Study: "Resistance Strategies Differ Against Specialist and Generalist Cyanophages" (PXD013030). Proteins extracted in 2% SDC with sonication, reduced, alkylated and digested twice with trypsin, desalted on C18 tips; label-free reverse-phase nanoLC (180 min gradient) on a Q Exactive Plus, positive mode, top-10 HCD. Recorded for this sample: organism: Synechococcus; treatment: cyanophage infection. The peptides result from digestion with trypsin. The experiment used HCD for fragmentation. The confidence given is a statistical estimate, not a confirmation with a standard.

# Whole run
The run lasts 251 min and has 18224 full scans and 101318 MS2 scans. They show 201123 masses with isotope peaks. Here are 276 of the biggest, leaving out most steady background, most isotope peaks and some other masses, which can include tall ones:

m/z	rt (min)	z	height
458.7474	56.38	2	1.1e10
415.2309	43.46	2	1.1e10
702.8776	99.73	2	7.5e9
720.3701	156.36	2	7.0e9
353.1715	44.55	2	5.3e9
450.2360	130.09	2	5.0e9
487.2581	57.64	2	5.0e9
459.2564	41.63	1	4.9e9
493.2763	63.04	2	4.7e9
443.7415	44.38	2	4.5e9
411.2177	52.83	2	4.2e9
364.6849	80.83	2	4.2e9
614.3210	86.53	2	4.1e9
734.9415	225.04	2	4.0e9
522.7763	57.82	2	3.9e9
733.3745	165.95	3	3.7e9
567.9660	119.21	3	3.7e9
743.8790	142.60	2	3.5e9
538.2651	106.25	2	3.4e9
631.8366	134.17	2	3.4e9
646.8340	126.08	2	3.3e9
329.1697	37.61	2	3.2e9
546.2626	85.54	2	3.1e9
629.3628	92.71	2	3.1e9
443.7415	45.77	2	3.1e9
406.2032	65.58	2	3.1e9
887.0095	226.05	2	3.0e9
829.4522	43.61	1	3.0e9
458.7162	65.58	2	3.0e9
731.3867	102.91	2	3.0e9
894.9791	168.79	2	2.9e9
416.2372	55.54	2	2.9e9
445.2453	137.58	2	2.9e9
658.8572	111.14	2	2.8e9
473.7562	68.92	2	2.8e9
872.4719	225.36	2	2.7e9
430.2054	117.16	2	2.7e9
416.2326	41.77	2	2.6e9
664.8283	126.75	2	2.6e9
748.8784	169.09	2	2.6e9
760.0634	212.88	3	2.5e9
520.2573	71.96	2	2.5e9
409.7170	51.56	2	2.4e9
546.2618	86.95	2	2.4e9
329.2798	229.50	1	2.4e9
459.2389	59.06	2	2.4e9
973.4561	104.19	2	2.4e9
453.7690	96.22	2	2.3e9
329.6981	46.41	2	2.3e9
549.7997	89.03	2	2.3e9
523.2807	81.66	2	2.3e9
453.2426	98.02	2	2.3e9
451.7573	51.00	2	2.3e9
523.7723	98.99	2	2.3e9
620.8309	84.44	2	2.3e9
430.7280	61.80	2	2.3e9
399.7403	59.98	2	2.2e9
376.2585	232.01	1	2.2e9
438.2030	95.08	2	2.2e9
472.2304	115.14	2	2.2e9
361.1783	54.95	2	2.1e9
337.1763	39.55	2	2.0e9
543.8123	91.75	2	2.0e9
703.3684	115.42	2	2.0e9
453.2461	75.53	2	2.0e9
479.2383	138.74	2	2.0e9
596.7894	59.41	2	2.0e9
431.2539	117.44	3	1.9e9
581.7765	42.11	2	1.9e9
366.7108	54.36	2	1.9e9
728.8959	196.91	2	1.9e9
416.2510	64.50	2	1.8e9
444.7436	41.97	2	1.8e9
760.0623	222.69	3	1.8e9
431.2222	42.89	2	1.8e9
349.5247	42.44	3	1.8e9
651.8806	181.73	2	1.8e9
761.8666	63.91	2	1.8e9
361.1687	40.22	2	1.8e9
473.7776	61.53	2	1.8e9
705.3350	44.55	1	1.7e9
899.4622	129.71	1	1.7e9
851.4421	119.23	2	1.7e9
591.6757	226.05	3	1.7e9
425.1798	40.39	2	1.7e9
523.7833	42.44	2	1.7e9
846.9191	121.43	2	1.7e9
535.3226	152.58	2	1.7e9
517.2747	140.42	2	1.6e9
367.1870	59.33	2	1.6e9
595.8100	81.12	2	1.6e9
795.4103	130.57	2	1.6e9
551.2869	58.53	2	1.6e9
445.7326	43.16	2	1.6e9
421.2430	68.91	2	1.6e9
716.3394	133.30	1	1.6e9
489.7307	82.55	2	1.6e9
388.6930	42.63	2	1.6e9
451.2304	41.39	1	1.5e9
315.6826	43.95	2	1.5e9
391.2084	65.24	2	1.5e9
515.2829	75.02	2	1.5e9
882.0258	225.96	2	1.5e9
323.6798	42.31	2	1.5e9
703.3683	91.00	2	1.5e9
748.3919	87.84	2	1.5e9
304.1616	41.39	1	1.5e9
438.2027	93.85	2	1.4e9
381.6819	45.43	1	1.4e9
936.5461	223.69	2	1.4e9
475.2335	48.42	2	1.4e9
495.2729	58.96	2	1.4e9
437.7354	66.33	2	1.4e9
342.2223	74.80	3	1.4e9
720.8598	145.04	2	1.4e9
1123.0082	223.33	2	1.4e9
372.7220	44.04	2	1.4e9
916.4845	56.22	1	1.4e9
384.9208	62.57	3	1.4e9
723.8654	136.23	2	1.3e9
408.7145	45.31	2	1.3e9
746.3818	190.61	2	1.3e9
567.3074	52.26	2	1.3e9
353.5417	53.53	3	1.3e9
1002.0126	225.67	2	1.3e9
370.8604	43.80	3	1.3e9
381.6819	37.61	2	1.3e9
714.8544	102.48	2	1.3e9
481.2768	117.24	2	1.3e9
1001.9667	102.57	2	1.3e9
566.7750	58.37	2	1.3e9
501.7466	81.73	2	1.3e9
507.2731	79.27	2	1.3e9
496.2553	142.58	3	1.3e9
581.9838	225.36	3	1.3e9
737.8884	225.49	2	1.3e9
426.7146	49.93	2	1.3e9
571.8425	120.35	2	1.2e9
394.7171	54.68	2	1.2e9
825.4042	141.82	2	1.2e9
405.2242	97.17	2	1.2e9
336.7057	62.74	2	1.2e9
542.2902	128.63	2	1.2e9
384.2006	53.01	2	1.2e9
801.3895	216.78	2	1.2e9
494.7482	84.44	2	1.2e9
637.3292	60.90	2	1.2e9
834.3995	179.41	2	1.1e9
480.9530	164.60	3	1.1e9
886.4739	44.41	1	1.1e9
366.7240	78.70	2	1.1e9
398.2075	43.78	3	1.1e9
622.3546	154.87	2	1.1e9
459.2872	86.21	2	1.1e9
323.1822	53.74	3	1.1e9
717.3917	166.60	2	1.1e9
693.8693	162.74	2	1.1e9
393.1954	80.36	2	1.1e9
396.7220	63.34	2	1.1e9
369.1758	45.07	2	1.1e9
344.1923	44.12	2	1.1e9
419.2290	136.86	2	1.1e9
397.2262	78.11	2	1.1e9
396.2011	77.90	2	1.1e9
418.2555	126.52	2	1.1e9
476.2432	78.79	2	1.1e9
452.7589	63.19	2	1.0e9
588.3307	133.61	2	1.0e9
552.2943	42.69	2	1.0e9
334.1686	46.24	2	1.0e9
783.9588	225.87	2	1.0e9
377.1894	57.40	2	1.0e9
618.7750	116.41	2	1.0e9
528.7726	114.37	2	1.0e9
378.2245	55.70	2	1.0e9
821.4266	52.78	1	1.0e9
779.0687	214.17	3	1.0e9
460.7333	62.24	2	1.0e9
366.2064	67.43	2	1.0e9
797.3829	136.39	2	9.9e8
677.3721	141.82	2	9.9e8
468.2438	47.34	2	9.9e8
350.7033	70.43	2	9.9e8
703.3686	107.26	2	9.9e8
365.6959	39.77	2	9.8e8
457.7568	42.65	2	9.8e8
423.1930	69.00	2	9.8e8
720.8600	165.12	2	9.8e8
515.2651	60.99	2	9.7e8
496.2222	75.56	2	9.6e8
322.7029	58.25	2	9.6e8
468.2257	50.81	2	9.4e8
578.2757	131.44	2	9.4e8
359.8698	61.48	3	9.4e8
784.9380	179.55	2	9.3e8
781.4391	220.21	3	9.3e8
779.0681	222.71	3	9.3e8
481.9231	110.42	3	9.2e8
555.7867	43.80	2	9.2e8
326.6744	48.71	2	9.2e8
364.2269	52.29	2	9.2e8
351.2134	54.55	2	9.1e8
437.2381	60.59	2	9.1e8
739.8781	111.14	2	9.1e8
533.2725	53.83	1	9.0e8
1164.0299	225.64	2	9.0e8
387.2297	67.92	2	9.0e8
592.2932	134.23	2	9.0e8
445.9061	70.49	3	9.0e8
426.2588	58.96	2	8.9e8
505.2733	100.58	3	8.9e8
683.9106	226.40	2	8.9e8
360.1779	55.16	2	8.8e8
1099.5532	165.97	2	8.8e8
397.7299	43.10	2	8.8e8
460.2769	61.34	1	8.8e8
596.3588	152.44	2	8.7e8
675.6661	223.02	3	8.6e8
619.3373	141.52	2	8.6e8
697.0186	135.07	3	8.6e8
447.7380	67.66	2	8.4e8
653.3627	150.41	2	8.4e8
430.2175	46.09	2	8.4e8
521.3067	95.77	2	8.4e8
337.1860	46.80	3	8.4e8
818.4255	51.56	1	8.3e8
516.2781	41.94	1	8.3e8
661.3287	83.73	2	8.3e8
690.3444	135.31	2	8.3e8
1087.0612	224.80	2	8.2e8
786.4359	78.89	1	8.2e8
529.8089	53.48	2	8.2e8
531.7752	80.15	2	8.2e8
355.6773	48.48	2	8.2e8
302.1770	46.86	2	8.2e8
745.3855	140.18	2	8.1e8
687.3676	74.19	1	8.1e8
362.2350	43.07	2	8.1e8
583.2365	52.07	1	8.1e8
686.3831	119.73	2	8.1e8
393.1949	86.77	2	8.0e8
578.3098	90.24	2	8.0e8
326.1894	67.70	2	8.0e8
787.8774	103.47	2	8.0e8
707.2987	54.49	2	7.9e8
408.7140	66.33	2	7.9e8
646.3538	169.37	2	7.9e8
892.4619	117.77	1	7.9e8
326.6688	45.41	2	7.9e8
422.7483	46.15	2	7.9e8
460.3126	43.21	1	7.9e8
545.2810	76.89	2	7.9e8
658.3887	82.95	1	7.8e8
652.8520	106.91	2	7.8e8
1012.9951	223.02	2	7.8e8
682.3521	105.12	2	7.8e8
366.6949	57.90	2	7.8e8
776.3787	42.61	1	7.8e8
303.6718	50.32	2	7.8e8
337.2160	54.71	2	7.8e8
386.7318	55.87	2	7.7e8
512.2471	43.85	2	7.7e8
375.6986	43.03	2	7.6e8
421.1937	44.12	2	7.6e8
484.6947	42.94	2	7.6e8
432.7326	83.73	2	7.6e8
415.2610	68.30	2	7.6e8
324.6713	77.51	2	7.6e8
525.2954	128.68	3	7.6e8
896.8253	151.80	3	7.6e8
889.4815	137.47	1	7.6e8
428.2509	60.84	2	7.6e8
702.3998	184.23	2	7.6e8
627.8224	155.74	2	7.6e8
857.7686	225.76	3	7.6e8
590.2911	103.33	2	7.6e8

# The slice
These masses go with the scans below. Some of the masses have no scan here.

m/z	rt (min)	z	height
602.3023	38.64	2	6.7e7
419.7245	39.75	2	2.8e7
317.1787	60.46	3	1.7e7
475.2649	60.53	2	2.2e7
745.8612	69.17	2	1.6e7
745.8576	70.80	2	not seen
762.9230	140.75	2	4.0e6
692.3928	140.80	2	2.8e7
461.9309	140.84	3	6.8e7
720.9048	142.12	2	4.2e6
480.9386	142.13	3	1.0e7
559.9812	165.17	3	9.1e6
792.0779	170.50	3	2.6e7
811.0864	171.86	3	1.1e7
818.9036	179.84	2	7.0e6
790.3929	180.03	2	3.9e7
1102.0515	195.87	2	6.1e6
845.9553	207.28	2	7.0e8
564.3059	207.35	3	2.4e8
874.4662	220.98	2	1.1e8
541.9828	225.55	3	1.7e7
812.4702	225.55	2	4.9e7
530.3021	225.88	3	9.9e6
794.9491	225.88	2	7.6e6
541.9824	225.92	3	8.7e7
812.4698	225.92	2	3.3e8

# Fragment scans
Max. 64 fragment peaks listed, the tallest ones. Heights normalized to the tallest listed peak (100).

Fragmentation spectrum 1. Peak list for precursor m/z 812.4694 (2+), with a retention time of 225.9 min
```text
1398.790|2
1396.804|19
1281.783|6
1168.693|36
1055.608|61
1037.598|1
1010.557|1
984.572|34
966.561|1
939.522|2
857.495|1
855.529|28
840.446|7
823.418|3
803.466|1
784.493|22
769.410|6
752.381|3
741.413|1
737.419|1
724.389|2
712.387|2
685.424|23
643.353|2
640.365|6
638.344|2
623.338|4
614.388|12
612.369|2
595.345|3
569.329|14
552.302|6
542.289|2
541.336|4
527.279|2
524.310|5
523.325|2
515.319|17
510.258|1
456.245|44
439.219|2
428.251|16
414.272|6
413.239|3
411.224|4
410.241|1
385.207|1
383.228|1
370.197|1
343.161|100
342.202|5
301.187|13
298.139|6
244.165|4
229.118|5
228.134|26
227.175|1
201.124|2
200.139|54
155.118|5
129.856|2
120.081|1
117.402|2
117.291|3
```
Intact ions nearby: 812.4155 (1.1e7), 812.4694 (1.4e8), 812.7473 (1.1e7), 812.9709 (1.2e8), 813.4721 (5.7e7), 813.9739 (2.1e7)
Marked peaks:
200.139 a2
201.124 int VT
227.175 int IL
228.134 b2
229.118 int ID
244.165 y2
301.187 y3
342.202 int IDI
343.161 b3
385.207 int LAEA
413.239 int DILA
414.272 y4
428.251 a4
456.245 b4
515.319 y5
541.336 a5
569.329 b5
612.369 a6
614.388 y6
640.365 b6
685.424 y7
741.413 a7
769.410 b7
784.493 y8
803.466 parent-18^2+
840.446 b8
855.529 y9
939.522 b9
966.561 y10-18
984.572 y10
1010.557 b10
1037.598 y11-18
1055.608 y11
1168.693 y12
1281.783 y13
1396.804 y14
Peptide call: (cam)-GIDILAEAVAVTLGPK
Conf.: 0.40
Also possible: none found

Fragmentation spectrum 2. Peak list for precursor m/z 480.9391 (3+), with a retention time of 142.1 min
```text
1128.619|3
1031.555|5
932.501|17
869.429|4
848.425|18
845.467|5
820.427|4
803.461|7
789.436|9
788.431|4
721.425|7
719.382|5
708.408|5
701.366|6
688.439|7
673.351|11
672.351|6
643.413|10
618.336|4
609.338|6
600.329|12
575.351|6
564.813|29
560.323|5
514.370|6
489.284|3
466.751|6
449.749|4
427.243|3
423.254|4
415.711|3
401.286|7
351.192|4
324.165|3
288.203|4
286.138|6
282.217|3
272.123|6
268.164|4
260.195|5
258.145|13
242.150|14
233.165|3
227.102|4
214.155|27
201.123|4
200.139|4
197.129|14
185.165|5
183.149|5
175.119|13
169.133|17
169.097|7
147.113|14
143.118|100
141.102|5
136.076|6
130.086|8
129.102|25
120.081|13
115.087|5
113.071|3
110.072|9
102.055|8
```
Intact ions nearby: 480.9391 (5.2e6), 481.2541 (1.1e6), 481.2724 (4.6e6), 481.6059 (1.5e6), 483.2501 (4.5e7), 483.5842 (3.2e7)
Marked peaks:
110.072 H immonium
129.102 y1-18
130.086 y1-17
136.076 Y immonium
141.102 int AP-28
143.118 a1
147.113 y1
169.097 int AP
169.133 int PV-28
197.129 int PV
214.155 a2
242.150 b2
260.195 y2
268.164 int APV
324.165 int VSH
466.751 y7^2+
564.813 y9^2+
600.329 y10^2+
609.338 y4
708.408 y5
845.467 y6
932.501 y7
1128.619 y9
Peptide call: (cam)-LAAPVSHVWYLK
Conf.: 0.65
Also possible: none found

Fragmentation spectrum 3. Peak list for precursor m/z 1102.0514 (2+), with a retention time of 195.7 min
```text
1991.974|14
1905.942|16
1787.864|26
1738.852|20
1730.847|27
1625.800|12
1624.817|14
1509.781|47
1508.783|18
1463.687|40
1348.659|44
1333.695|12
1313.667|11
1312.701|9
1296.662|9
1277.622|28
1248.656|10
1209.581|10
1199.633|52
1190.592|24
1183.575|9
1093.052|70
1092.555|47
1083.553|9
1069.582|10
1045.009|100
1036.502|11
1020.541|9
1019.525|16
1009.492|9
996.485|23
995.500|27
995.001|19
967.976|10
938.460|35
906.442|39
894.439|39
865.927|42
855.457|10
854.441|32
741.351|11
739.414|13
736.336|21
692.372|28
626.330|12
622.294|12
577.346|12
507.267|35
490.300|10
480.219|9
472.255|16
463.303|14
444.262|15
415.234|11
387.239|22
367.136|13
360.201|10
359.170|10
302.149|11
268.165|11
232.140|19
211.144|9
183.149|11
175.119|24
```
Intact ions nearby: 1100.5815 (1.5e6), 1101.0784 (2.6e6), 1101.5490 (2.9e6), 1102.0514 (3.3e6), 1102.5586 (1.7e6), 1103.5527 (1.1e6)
Marked peaks: -
Peptide call: none found

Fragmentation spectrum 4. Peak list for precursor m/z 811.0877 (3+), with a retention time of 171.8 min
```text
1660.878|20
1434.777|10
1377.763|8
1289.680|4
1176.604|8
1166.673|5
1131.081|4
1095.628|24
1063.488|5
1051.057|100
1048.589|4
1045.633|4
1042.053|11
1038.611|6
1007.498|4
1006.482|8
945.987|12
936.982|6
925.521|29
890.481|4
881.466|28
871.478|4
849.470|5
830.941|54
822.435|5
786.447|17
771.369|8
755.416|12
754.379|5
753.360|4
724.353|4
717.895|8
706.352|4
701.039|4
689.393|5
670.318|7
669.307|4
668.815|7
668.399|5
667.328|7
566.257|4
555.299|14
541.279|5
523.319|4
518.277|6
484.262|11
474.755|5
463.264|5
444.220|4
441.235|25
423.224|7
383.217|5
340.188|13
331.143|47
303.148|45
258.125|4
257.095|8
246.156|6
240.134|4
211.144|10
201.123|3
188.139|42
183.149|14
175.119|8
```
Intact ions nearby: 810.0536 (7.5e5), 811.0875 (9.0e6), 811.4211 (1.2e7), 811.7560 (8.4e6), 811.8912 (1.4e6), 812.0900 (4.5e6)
Marked peaks:
175.119 y1
183.149 int PI-28
201.123 int SL
211.144 int PI
246.156 y2
303.148 a2
331.143 b2
340.188 int PIE
383.217 y3
441.235 int PIET
463.264 y9^2+
484.262 y4
541.279 b4
555.299 y5
566.257 int PEGPNA
667.328 int PIETPE
670.318 b5
701.039 y21^3+
717.895 y15^2+
753.360 b6-18
754.379 y22^3+
755.416 y7
771.369 b6
822.435 y17-17^2+
830.941 y17^2+
881.466 y18^2+
925.521 y9
936.982 y19-18^2+
945.987 y19^2+
1038.611 y10
1042.053 y21-18^2+
1051.057 y21^2+
1095.628 y11
1131.081 y22^2+
1166.673 y12
1377.763 y14
1434.777 y15
1660.878 y17
Peptide call: (cam)-IC(cam)PIETPEGPNAGLIGSLATHAR
Conf.: 0.80
Also possible: none found

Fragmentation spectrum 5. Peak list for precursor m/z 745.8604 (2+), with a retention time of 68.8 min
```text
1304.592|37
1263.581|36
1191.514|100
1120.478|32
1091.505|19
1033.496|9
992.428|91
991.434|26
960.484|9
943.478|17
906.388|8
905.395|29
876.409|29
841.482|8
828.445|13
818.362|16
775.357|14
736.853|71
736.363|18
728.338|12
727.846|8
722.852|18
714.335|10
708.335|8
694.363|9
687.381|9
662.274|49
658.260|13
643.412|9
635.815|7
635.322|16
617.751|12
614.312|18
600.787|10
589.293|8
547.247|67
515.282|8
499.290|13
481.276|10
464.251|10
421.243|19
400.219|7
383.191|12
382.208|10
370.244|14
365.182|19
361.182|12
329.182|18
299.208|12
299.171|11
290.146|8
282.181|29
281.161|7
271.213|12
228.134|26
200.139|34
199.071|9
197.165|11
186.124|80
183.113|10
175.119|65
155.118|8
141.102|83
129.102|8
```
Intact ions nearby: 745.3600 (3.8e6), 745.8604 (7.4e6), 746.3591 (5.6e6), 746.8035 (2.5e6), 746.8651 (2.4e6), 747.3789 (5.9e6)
Marked peaks: -
Peptide call: not identified

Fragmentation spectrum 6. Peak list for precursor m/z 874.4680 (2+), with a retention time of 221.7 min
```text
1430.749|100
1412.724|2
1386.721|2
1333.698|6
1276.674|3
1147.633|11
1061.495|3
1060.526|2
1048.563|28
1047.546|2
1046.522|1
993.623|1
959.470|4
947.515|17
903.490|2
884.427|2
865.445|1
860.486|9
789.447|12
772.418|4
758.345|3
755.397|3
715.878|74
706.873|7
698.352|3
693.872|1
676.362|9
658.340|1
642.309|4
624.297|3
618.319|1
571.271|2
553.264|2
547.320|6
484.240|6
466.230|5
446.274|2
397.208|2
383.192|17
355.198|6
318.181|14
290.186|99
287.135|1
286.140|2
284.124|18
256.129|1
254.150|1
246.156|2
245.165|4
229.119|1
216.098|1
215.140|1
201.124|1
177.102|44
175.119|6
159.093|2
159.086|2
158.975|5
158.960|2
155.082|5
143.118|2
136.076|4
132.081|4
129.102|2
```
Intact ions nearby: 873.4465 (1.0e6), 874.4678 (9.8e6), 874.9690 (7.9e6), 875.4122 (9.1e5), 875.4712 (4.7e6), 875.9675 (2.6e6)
Marked peaks:
155.082 int PG
175.119 y1
177.102 a1
201.124 int VT
229.119 int EV
246.156 y2
284.124 int PGE
286.140 int GEV
290.186 a2
318.181 b2
383.192 int PGEV
397.208 int LPGE
446.274 y4
484.240 int PGEVT
547.320 y5
571.271 int PGEVTS
676.362 y6
706.873 y14-18^2+
715.878 y14^2+
772.418 y15^2+
789.447 y7
860.486 y8
947.515 y9
1048.563 y10
1147.633 y11
1276.674 y12
1333.698 y13
1430.749 y14
Peptide call: (cam)-FLPGEVTSAIETSLAR
Conf.: 0.70
Also possible: none found

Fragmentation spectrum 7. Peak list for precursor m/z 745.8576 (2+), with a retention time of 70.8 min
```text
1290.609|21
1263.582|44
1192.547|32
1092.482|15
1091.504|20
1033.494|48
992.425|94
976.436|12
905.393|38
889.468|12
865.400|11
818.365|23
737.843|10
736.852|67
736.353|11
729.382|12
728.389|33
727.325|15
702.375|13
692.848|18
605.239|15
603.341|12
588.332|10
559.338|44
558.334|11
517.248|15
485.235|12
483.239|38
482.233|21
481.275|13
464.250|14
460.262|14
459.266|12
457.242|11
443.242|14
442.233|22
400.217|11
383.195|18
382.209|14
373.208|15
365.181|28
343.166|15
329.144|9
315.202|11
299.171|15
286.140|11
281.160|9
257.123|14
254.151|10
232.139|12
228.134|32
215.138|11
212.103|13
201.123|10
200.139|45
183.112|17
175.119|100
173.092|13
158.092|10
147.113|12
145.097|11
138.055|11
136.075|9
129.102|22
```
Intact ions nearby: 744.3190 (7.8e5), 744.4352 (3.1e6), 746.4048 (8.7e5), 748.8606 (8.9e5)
Marked peaks: -
Peptide call: unidentified

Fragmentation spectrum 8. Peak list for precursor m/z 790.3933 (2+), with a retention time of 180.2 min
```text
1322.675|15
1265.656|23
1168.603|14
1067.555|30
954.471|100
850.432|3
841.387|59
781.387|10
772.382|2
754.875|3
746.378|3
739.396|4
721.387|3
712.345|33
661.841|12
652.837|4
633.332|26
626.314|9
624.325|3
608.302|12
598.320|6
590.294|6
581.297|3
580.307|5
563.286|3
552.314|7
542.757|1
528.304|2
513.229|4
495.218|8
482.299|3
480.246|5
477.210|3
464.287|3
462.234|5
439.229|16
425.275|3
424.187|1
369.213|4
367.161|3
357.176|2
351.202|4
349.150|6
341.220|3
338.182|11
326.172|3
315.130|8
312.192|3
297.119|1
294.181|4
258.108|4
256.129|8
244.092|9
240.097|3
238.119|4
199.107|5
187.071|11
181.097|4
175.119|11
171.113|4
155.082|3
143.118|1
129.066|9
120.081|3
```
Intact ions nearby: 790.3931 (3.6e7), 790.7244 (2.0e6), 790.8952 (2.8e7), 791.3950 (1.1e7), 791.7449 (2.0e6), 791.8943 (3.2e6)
Marked peaks:
129.066 b2
155.082 int GP
171.113 int PT-28
175.119 y1
181.097 int PT-18
187.071 int GE
199.107 int PT
238.119 int GPT-18
240.097 b3-18
244.092 int GEG
256.129 int GPT
258.108 b3
294.181 int PTL-18
297.119 b4-18
312.192 int PTL
315.130 b4
338.182 y2
369.213 int GPTL
425.275 int PTLL
439.229 y3
495.218 b6-18
513.229 b6
552.314 y4
598.320 a7
608.302 b7-18
624.325 y10-18^2+
626.314 b7
633.332 y10^2+
652.837 y11-18^2+
661.841 y11^2+
712.345 y5
721.387 b8-18
739.396 b8
754.875 y13^2+
781.387 parent-18^2+
841.387 y6
850.432 b9-18
954.471 y7
1067.555 y8
1168.603 y9
1265.656 y10
1322.675 y11
Peptide call: AGEGPTLLEC(cam)LTYR
Conf.: 0.99
Also possible: none found

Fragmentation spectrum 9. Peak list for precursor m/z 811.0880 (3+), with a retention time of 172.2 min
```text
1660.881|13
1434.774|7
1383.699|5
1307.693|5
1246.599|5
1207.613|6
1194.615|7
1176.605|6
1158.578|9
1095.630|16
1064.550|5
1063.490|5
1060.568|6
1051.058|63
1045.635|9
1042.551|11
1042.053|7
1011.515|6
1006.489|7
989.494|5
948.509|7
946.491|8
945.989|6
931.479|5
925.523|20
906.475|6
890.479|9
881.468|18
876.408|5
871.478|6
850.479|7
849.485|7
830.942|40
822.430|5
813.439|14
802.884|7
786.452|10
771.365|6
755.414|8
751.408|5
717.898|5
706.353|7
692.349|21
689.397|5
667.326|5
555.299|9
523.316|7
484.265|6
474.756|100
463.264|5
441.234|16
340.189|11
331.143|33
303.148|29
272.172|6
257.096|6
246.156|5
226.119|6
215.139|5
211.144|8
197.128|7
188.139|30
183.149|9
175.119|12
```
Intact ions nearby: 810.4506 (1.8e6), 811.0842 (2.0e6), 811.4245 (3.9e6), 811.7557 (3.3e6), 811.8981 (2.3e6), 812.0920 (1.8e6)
Marked peaks:
175.119 y1
183.149 int PI-28
211.144 int PI
246.156 y2
303.148 a2
331.143 b2
340.189 int PIE
441.234 int PIET
463.264 y9^2+
484.265 y4
555.299 y5
717.898 y15^2+
755.414 y7
771.365 b6
822.430 y17-17^2+
830.942 y17^2+
881.468 y18^2+
925.523 y9
945.989 y19^2+
946.491 y19^2+ M+1
1042.053 y21-18^2+
1042.551 y21-17^2+
1051.058 y21^2+
1095.630 y11
1434.774 y15
1660.881 y17
Peptide call: (cam)-IC(cam)PIETPEGPNAGLIGSLATHAR
Conf.: 0.75
Also possible: none found

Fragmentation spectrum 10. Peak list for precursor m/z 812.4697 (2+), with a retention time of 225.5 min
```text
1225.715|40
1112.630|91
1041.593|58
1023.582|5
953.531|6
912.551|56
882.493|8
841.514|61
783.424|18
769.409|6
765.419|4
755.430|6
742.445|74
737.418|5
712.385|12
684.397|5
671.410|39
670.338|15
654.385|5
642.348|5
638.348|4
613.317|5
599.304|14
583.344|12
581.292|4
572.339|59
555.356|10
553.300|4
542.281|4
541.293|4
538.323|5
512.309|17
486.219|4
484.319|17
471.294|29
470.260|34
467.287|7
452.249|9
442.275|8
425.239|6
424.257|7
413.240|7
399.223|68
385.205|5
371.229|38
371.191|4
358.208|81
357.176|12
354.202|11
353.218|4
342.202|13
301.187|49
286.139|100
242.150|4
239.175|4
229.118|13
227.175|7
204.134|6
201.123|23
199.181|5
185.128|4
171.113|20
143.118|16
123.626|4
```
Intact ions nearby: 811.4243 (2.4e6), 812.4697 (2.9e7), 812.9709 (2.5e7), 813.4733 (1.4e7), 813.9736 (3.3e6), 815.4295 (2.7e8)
Marked peaks: -
Peptide call: no confident match

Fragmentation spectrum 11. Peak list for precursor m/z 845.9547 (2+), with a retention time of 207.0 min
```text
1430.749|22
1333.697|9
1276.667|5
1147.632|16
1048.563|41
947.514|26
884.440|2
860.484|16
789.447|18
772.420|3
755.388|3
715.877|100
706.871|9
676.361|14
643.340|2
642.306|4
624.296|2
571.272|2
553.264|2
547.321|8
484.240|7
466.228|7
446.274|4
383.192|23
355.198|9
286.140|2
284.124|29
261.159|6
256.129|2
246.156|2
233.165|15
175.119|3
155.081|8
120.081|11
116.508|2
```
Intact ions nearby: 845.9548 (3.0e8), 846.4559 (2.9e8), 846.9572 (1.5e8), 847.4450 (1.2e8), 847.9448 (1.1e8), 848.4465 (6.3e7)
Marked peaks:
120.081 F immonium
155.081 int PG
175.119 y1
233.165 a2
246.156 y2
261.159 b2
284.124 int PGE
286.140 int GEV
383.192 int PGEV
446.274 y4
484.240 int PGEVT
547.321 y5
571.272 int PGEVTS
643.340 b6
676.361 y6
706.871 y14-18^2+
715.877 y14^2+
772.420 y15^2+
789.447 y7
860.484 y8
947.514 y9
1048.563 y10
1147.632 y11
1276.667 y12
1333.697 y13
1430.749 y14
Peptide call: FLPGEVTSAIETSLAR
Conf.: 0.99
Also possible: none found

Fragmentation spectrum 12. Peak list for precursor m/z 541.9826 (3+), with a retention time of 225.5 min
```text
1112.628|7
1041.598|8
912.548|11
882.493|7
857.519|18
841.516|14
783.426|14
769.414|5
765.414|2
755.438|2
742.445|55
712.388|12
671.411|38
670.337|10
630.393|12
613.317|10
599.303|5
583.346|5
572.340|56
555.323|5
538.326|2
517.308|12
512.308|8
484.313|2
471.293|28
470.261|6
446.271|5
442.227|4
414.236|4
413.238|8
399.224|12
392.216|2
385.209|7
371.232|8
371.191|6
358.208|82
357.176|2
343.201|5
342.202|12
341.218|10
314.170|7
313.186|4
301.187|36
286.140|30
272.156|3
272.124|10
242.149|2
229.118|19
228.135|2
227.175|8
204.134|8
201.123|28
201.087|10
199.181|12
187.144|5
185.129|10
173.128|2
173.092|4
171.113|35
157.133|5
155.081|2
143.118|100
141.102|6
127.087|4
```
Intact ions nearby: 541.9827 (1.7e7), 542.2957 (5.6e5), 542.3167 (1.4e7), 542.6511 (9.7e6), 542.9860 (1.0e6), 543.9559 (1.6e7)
Marked peaks: -
Peptide call: unknown

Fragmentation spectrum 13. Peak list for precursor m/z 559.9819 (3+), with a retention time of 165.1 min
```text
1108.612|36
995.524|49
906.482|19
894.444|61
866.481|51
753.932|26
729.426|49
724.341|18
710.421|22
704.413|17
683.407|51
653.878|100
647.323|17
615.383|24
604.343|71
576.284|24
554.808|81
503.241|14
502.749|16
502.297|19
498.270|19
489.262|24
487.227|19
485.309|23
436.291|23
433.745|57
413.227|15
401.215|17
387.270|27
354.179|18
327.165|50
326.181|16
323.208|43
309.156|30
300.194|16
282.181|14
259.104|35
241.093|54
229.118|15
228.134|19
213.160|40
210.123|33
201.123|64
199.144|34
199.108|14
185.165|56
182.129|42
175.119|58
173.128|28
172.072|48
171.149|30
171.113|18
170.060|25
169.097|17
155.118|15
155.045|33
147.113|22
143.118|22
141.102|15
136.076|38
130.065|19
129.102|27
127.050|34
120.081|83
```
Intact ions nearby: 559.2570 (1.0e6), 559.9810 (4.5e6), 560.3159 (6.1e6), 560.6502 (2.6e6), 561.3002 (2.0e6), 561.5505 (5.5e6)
Marked peaks:
155.045 b2-17
171.149 int VV-28
172.072 b2
173.128 int SI-28
175.119 y1
185.165 int IV-28
199.144 int VV
201.123 int SI
213.160 int IV
228.134 int NL
229.118 int LD
241.093 b3-18
259.104 b3
282.181 int SIV-18
300.194 int SIV
354.179 b4-18
387.270 y3
433.745 y7^2+
489.262 y8-18^2+
498.270 y8^2+
502.297 y4
554.808 y9^2+
604.343 y10^2+
615.383 y5
653.878 y11^2+
683.407 b7
710.421 y12^2+
729.426 y6
753.932 y13^2+
866.481 y7
995.524 y8
1108.612 y9
Peptide call: GNSIVVIEHNLDVIR
Conf.: 0.99
Also possible: none found

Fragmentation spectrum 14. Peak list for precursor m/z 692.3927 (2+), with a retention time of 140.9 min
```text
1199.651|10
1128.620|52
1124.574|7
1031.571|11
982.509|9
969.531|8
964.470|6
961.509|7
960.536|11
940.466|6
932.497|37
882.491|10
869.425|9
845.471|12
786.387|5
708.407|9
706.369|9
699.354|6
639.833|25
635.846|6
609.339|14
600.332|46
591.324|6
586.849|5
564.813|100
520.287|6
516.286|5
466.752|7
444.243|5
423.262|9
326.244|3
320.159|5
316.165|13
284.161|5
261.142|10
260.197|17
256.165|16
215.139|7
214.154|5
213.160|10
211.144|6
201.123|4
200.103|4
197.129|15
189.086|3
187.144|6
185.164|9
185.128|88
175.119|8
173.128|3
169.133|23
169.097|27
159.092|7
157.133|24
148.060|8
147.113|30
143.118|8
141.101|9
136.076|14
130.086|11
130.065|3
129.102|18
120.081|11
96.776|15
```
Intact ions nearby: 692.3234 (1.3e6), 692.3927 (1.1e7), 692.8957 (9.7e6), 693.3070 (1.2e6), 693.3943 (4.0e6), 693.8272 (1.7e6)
Marked peaks:
129.102 y1-18
130.086 y1-17
136.076 Y immonium
141.101 int AP-28
147.113 y1
157.133 a2
159.092 W immonium
169.097 int AP
169.133 int PV-28
185.128 b2
197.129 int PV
256.165 b3
260.197 y2
284.161 int PVS
423.262 y3
466.752 y7^2+
516.286 y8^2+
520.287 int PVSHV
564.813 y9^2+
591.324 y10-18^2+
600.332 y10^2+
609.339 y4
635.846 y11^2+
706.369 int PVSHVW
708.407 y5
845.471 y6
932.497 y7
1031.571 y8
1128.620 y9
1199.651 y10
Peptide call: LAAPVSHVWYLK
Conf.: 0.99
Also possible: none found

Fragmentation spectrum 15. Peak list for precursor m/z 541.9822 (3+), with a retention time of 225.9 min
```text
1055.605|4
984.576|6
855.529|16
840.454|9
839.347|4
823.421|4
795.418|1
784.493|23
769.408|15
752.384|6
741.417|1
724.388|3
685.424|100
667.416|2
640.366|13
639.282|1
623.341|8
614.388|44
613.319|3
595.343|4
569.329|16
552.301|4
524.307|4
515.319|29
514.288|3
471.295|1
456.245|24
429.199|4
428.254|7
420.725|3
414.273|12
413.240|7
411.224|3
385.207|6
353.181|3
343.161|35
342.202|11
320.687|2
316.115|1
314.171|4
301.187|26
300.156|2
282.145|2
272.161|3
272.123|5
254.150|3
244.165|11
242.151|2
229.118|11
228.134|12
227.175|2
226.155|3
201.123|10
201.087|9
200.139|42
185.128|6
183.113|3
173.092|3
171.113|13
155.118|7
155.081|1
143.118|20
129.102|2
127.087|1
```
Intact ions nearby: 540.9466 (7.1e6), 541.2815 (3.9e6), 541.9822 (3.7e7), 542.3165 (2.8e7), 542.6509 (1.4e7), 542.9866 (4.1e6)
Marked peaks:
127.087 int GP-28
129.102 y1-18
143.118 int AV-28
155.081 int GP
171.113 int AV
173.092 int AE-28
183.113 int VT-18
185.128 int LA
200.139 a2
201.087 int AE
201.123 int VT
226.155 y2-18
227.175 int IL
228.134 b2
229.118 int ID
242.151 int AVA
244.165 y2
254.150 int AVT-18
272.123 int AEA
272.161 int AVT
282.145 int EAV-18
300.156 int EAV
301.187 y3
314.171 int LAE
342.202 int IDI
343.161 b3
385.207 int LAEA
413.240 int DILA
414.273 y4
428.254 a4
456.245 b4
515.319 y5
569.329 b5
614.388 y6
640.366 b6
667.416 y7-18
685.424 y7
741.417 a7
769.408 b7
784.493 y8
855.529 y9
984.576 y10
1055.605 y11
Peptide call: (cam)-GIDILAEAVAVTLGPK
Conf.: 0.45
Also possible: GID(cam)ILAEAVAVTLGPK (0.20)
The peaks do not settle the modification site.

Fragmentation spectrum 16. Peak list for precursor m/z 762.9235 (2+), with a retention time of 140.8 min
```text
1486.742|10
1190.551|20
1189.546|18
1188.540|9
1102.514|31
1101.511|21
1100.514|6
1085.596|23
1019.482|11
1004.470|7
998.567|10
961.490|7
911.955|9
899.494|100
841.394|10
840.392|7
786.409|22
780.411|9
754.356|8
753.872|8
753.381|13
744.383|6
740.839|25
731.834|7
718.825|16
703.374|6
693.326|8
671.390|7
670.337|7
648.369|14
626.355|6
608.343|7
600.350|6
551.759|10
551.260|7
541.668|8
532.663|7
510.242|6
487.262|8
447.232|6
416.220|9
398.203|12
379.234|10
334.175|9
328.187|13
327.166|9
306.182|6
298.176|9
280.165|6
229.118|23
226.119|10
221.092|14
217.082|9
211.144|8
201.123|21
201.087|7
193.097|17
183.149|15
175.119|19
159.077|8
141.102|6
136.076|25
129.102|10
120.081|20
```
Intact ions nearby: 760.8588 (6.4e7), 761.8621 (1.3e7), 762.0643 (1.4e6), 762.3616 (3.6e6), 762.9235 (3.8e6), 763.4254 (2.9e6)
Marked peaks:
159.077 b2
175.119 y1
226.119 int GAP
280.165 int PIS-18
298.176 int PIS
327.166 b4
608.343 b7-18
626.355 b7
648.369 y13^2+
703.374 y7
899.494 y9
998.567 y10
1085.596 y11
Peptide call: TGAPISVPVGEATLGR
Conf.: 0.99
Also possible: none found

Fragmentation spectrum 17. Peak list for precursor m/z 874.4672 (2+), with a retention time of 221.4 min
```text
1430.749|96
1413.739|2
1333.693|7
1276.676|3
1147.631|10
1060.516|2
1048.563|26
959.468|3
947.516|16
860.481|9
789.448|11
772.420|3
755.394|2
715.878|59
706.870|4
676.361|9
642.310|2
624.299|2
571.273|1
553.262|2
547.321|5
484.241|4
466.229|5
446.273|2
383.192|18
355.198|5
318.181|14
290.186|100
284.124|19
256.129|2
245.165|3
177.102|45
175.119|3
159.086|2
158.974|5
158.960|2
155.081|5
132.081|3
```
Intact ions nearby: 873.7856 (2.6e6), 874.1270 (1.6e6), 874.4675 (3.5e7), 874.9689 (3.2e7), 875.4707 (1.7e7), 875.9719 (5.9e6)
Compared with scan 11, the neutral mass is about 57.03 Da heavier. Recurring here: scan 11's y9, y10, y11, y12, y13, y14, y14^2+ and y15^2+. Moved by the same mass: that scan's b2 to 318.181.
Marked peaks:
155.081 int PG
175.119 y1
177.102 a1
284.124 int PGE
290.186 a2
318.181 b2
383.192 int PGEV
446.273 y4
484.241 int PGEVT
547.321 y5
571.273 int PGEVTS
676.361 y6
706.870 y14-18^2+
715.878 y14^2+
772.420 y15^2+
789.448 y7
860.481 y8
947.516 y9
1048.563 y10
1147.631 y11
1276.676 y12
1333.693 y13
1430.749 y14
Peptide call: (cam)-FLPGEVTSAIETSLAR
Conf.: 0.65
Also possible: none found

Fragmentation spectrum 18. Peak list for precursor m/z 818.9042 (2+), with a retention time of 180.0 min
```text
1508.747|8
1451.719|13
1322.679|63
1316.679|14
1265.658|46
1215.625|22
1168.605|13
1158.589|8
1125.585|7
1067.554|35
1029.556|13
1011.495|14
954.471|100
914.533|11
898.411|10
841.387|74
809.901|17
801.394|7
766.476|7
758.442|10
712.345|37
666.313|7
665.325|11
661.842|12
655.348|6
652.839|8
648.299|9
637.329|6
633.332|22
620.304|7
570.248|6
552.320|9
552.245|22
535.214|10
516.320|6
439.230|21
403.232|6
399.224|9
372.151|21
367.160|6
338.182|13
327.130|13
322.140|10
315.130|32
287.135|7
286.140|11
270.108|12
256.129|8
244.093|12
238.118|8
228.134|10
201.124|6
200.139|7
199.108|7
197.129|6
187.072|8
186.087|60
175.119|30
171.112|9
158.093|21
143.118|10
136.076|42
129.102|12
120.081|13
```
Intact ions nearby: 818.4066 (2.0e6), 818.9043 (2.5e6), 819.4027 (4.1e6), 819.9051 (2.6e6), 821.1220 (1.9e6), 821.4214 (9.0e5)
Against scan 8, this peptide measures about 57.02 Da heavier. Shared peaks include that scan's y6, y7, y8, y9, y10, y10^2+, y11 and y11^2+. Moved by the same mass: scan 8's b2 to 186.087, b3 to 315.130, b4 to 372.151, b6 to 570.248.
Marked peaks:
136.076 Y immonium
158.093 a2
171.112 int PT-28
175.119 y1
186.087 b2
187.072 int GE
199.108 int PT
238.118 int GPT-18
244.093 int GEG
256.129 int GPT
287.135 a3
315.130 b3
338.182 y2
372.151 b4
439.230 y3
552.245 b6-18
552.320 y4
570.248 b6
633.332 y10^2+
652.839 y11-18^2+
661.842 y11^2+
665.325 b7-18
712.345 y5
809.901 parent-18^2+
841.387 y6
954.471 y7
1067.554 y8
1168.605 y9
1265.658 y10
1322.679 y11
1451.719 y12
1508.747 y13
Peptide call: (cam)-AGEGPTLLEC(cam)LTYR
Conf.: 0.85
Also possible: none found

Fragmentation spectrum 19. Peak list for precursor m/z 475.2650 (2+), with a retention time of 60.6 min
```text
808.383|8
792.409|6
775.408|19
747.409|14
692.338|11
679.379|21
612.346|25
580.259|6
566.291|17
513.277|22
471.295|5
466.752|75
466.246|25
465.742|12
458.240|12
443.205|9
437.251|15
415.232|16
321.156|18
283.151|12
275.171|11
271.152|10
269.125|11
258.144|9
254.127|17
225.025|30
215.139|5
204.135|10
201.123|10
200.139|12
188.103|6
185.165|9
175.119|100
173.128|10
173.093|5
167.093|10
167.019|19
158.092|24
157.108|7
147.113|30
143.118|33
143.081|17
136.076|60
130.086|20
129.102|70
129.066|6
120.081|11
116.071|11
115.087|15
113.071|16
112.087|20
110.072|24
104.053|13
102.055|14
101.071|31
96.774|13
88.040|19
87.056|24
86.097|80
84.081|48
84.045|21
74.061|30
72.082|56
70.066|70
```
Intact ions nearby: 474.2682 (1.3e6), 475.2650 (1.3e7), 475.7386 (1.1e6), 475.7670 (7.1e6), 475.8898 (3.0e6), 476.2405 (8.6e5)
Marked peaks:
72.082 V immonium
84.045 E-18 immonium
86.097 L/I immonium
87.056 a1
102.055 E immonium
112.087 R-17 immonium
136.076 Y immonium
157.108 y1-18
158.092 y1-17
175.119 y1
254.127 b2-17
271.152 b2
321.156 y2-17
437.251 y3
466.752 parent-17^2+
513.277 b4
566.291 y4
612.346 b5
679.379 y5
775.408 b6
Peptide call: NRLEVYR
Conf.: 0.99
Also possible: none found

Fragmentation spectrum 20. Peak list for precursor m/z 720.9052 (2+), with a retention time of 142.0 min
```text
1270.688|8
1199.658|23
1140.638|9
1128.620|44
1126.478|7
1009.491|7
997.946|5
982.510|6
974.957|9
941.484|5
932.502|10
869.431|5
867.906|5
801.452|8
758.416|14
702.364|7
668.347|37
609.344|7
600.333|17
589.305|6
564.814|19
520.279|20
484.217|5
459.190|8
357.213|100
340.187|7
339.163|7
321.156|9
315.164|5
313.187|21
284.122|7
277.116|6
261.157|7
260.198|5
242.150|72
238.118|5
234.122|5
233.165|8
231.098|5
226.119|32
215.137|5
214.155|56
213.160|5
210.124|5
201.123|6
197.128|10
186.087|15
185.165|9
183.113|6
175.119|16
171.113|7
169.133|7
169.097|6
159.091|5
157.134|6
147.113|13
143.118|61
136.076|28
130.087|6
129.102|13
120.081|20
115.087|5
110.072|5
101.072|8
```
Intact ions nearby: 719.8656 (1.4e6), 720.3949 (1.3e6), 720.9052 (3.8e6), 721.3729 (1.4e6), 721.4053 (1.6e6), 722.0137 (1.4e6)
Against scan 14, this peptide measures about 57.03 Da heavier. The peaks in common include scan 14's y1, y2, y4, y7, y9, y9^2+, y10 and y10^2+. Shifted by that mass: that scan's b2 to 242.150, b3 to 313.187.
Marked peaks:
110.072 H immonium
129.102 y1-18
130.087 y1-17
136.076 Y immonium
143.118 a1
147.113 y1
159.091 W immonium
169.097 int AP
169.133 int PV-28
171.113 b1
197.128 int PV
214.155 a2
242.150 b2
260.198 y2
313.187 b3
564.814 y9^2+
600.333 y10^2+
609.344 y4
932.502 y7
1128.620 y9
1199.658 y10
1270.688 y11
Peptide call: (cam)-LAAPVSHVWYLK
Conf.: 0.85
Also possible: none found

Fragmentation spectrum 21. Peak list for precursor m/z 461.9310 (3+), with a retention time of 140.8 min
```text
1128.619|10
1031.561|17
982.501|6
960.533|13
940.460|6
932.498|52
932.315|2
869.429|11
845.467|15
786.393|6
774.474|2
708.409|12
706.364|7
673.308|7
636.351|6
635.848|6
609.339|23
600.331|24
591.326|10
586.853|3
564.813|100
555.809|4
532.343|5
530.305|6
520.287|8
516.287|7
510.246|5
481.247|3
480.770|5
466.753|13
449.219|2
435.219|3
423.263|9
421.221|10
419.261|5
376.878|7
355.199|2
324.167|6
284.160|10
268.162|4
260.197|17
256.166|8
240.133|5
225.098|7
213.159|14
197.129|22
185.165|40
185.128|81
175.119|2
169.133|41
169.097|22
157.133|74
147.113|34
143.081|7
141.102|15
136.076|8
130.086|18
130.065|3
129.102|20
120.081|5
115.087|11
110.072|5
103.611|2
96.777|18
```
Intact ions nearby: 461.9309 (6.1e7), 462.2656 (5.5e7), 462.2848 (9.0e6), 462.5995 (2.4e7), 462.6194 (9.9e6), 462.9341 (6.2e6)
Same neutral mass as scan 14, at another charge and at about the same time. Recurring here: scan 14's y7, y7^2+, y8, y8^2+, y9, y9^2+, y10^2+ and y11^2+.
Marked peaks:
110.072 H immonium
115.087 int AA-28
129.102 y1-18
130.086 y1-17
136.076 Y immonium
141.102 int AP-28
143.081 int AA
147.113 y1
157.133 a2
169.097 int AP
169.133 int PV-28
185.128 b2
197.129 int PV
225.098 int SH
240.133 int AAP
256.166 b3
260.197 y2
284.160 int PVS
324.167 int VSH
355.199 int APVS
376.878 y9^3+
421.221 int PVSH
423.263 y3
449.219 int VWY
466.753 y7^2+
510.246 int SHVW
516.287 y8^2+
520.287 int PVSHV
555.809 y9-18^2+
564.813 y9^2+
591.326 y10-18^2+
600.331 y10^2+
609.339 y4
635.848 y11^2+
636.351 y11^2+ M+1
706.364 int PVSHVW
708.409 y5
845.467 y6
932.498 y7
1031.561 y8
1128.619 y9
Peptide call: LAAPVSHVWYLK
Conf.: 0.99
Also possible: none found

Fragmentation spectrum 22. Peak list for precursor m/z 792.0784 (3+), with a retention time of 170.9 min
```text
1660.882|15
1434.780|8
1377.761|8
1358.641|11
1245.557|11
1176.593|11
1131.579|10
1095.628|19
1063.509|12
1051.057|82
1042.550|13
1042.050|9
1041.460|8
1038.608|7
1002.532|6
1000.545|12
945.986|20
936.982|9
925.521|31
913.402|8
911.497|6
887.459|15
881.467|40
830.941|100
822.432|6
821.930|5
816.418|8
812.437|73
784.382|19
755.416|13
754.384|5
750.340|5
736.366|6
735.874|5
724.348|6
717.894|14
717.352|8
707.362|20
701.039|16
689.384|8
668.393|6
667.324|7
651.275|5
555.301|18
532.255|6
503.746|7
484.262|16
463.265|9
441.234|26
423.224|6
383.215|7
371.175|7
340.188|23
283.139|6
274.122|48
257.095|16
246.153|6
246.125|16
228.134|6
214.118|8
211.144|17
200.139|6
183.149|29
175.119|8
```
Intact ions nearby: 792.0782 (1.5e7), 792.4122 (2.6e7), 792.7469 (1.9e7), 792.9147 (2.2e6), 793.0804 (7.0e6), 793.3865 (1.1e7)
Marked peaks:
175.119 y1
183.149 int PI-28
211.144 int PI
246.125 a2
246.153 y2
274.122 b2
283.139 int PNA
340.188 int PIE
371.175 b3
383.215 y3
441.234 int PIET
463.265 y9^2+
484.262 b4
555.301 y5
689.384 y14^2+
701.039 y21^3+
717.894 y15^2+
754.384 y22^3+
755.416 y7
812.437 y8
821.930 y17-18^2+
822.432 y17-17^2+
830.941 y17^2+
881.467 y18^2+
925.521 y9
936.982 y19-18^2+
945.986 y19^2+
1002.532 y20^2+
1038.608 y10
1042.050 y21-18^2+
1042.550 y21-17^2+
1051.057 y21^2+
1095.628 y11
1377.761 y14
1434.780 y15
1660.882 y17
Peptide call: IC(cam)PIETPEGPNAGLIGSLATHAR
Conf.: 0.99
Also possible: none found

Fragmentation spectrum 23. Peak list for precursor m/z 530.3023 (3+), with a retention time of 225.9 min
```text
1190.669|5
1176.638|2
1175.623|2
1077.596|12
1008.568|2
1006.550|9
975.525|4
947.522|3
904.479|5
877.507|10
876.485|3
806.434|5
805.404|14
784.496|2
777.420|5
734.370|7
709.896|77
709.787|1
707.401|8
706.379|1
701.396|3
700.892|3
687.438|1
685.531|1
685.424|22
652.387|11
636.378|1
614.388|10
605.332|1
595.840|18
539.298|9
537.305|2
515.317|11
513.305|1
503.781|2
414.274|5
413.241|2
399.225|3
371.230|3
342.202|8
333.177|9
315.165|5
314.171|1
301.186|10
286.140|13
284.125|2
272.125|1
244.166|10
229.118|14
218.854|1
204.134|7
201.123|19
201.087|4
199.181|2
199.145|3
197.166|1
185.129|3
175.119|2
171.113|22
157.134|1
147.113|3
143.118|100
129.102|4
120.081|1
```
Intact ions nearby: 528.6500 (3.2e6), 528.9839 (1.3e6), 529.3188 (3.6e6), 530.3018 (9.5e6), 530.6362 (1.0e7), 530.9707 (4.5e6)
Marked peaks:
129.102 y1-18
143.118 a2
147.113 y1
157.134 int LA-28
171.113 b2
185.129 int LA
201.123 int VT
229.118 int ID
244.166 y2
286.140 b3
301.186 y3
342.202 int IDI
371.230 a4
399.225 b4
413.241 int DILA
414.274 y4
503.781 y10^2+
515.317 y5
539.298 y11^2+
595.840 y12^2+
614.388 y6
652.387 y13^2+
685.424 y7
700.892 y14-18^2+
701.396 y14-17^2+
706.379 a7
709.896 y14^2+
734.370 b7
784.496 y8
805.404 b8
876.485 a9
904.479 b9
947.522 a10
975.525 b10
1006.550 y10
1077.596 y11
1175.623 b12
1190.669 y12
Peptide call: GIDILAEAVAVTLGPK plus a sodium ion in place of a proton (+21.982 Da), site not determined
Conf.: 0.90
Also possible: none found

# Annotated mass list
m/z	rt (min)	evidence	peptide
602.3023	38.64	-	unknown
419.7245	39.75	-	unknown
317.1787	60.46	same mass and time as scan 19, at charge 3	NRLEVYR
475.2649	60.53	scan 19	NRLEVYR
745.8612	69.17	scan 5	unknown
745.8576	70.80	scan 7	unknown
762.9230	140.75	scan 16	TGAPISVPVGEATLGR
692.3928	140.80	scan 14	LAAPVSHVWYLK
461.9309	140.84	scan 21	LAAPVSHVWYLK
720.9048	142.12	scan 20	(cam)-LAAPVSHVWYLK
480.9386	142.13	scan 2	(cam)-LAAPVSHVWYLK (uncertain)
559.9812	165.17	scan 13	GNSIVVIEHNLDVIR
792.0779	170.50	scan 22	IC(cam)PIETPEGPNAGLIGSLATHAR
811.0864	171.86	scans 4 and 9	(cam)-IC(cam)PIETPEGPNAGLIGSLATHAR (uncertain)
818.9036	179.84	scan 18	(cam)-AGEGPTLLEC(cam)LTYR
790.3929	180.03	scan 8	AGEGPTLLEC(cam)LTYR
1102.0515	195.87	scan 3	unknown
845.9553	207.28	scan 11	FLPGEVTSAIETSLAR
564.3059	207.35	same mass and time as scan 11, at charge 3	FLPGEVTSAIETSLAR
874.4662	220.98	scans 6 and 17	(cam)-FLPGEVTSAIETSLAR (uncertain)
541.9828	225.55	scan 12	unknown
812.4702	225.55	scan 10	unknown
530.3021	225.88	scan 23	GIDILAEAVAVTLGPK and a sodium ion in place of a proton (+21.982 Da), position not fixed by the fragments
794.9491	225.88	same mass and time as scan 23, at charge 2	GIDILAEAVAVTLGPK with a sodium ion in place of a proton (+21.982 Da); the site is not settled
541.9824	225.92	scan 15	(cam)-GIDILAEAVAVTLGPK (only a guess)
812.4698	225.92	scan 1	(cam)-GIDILAEAVAVTLGPK (only a guess)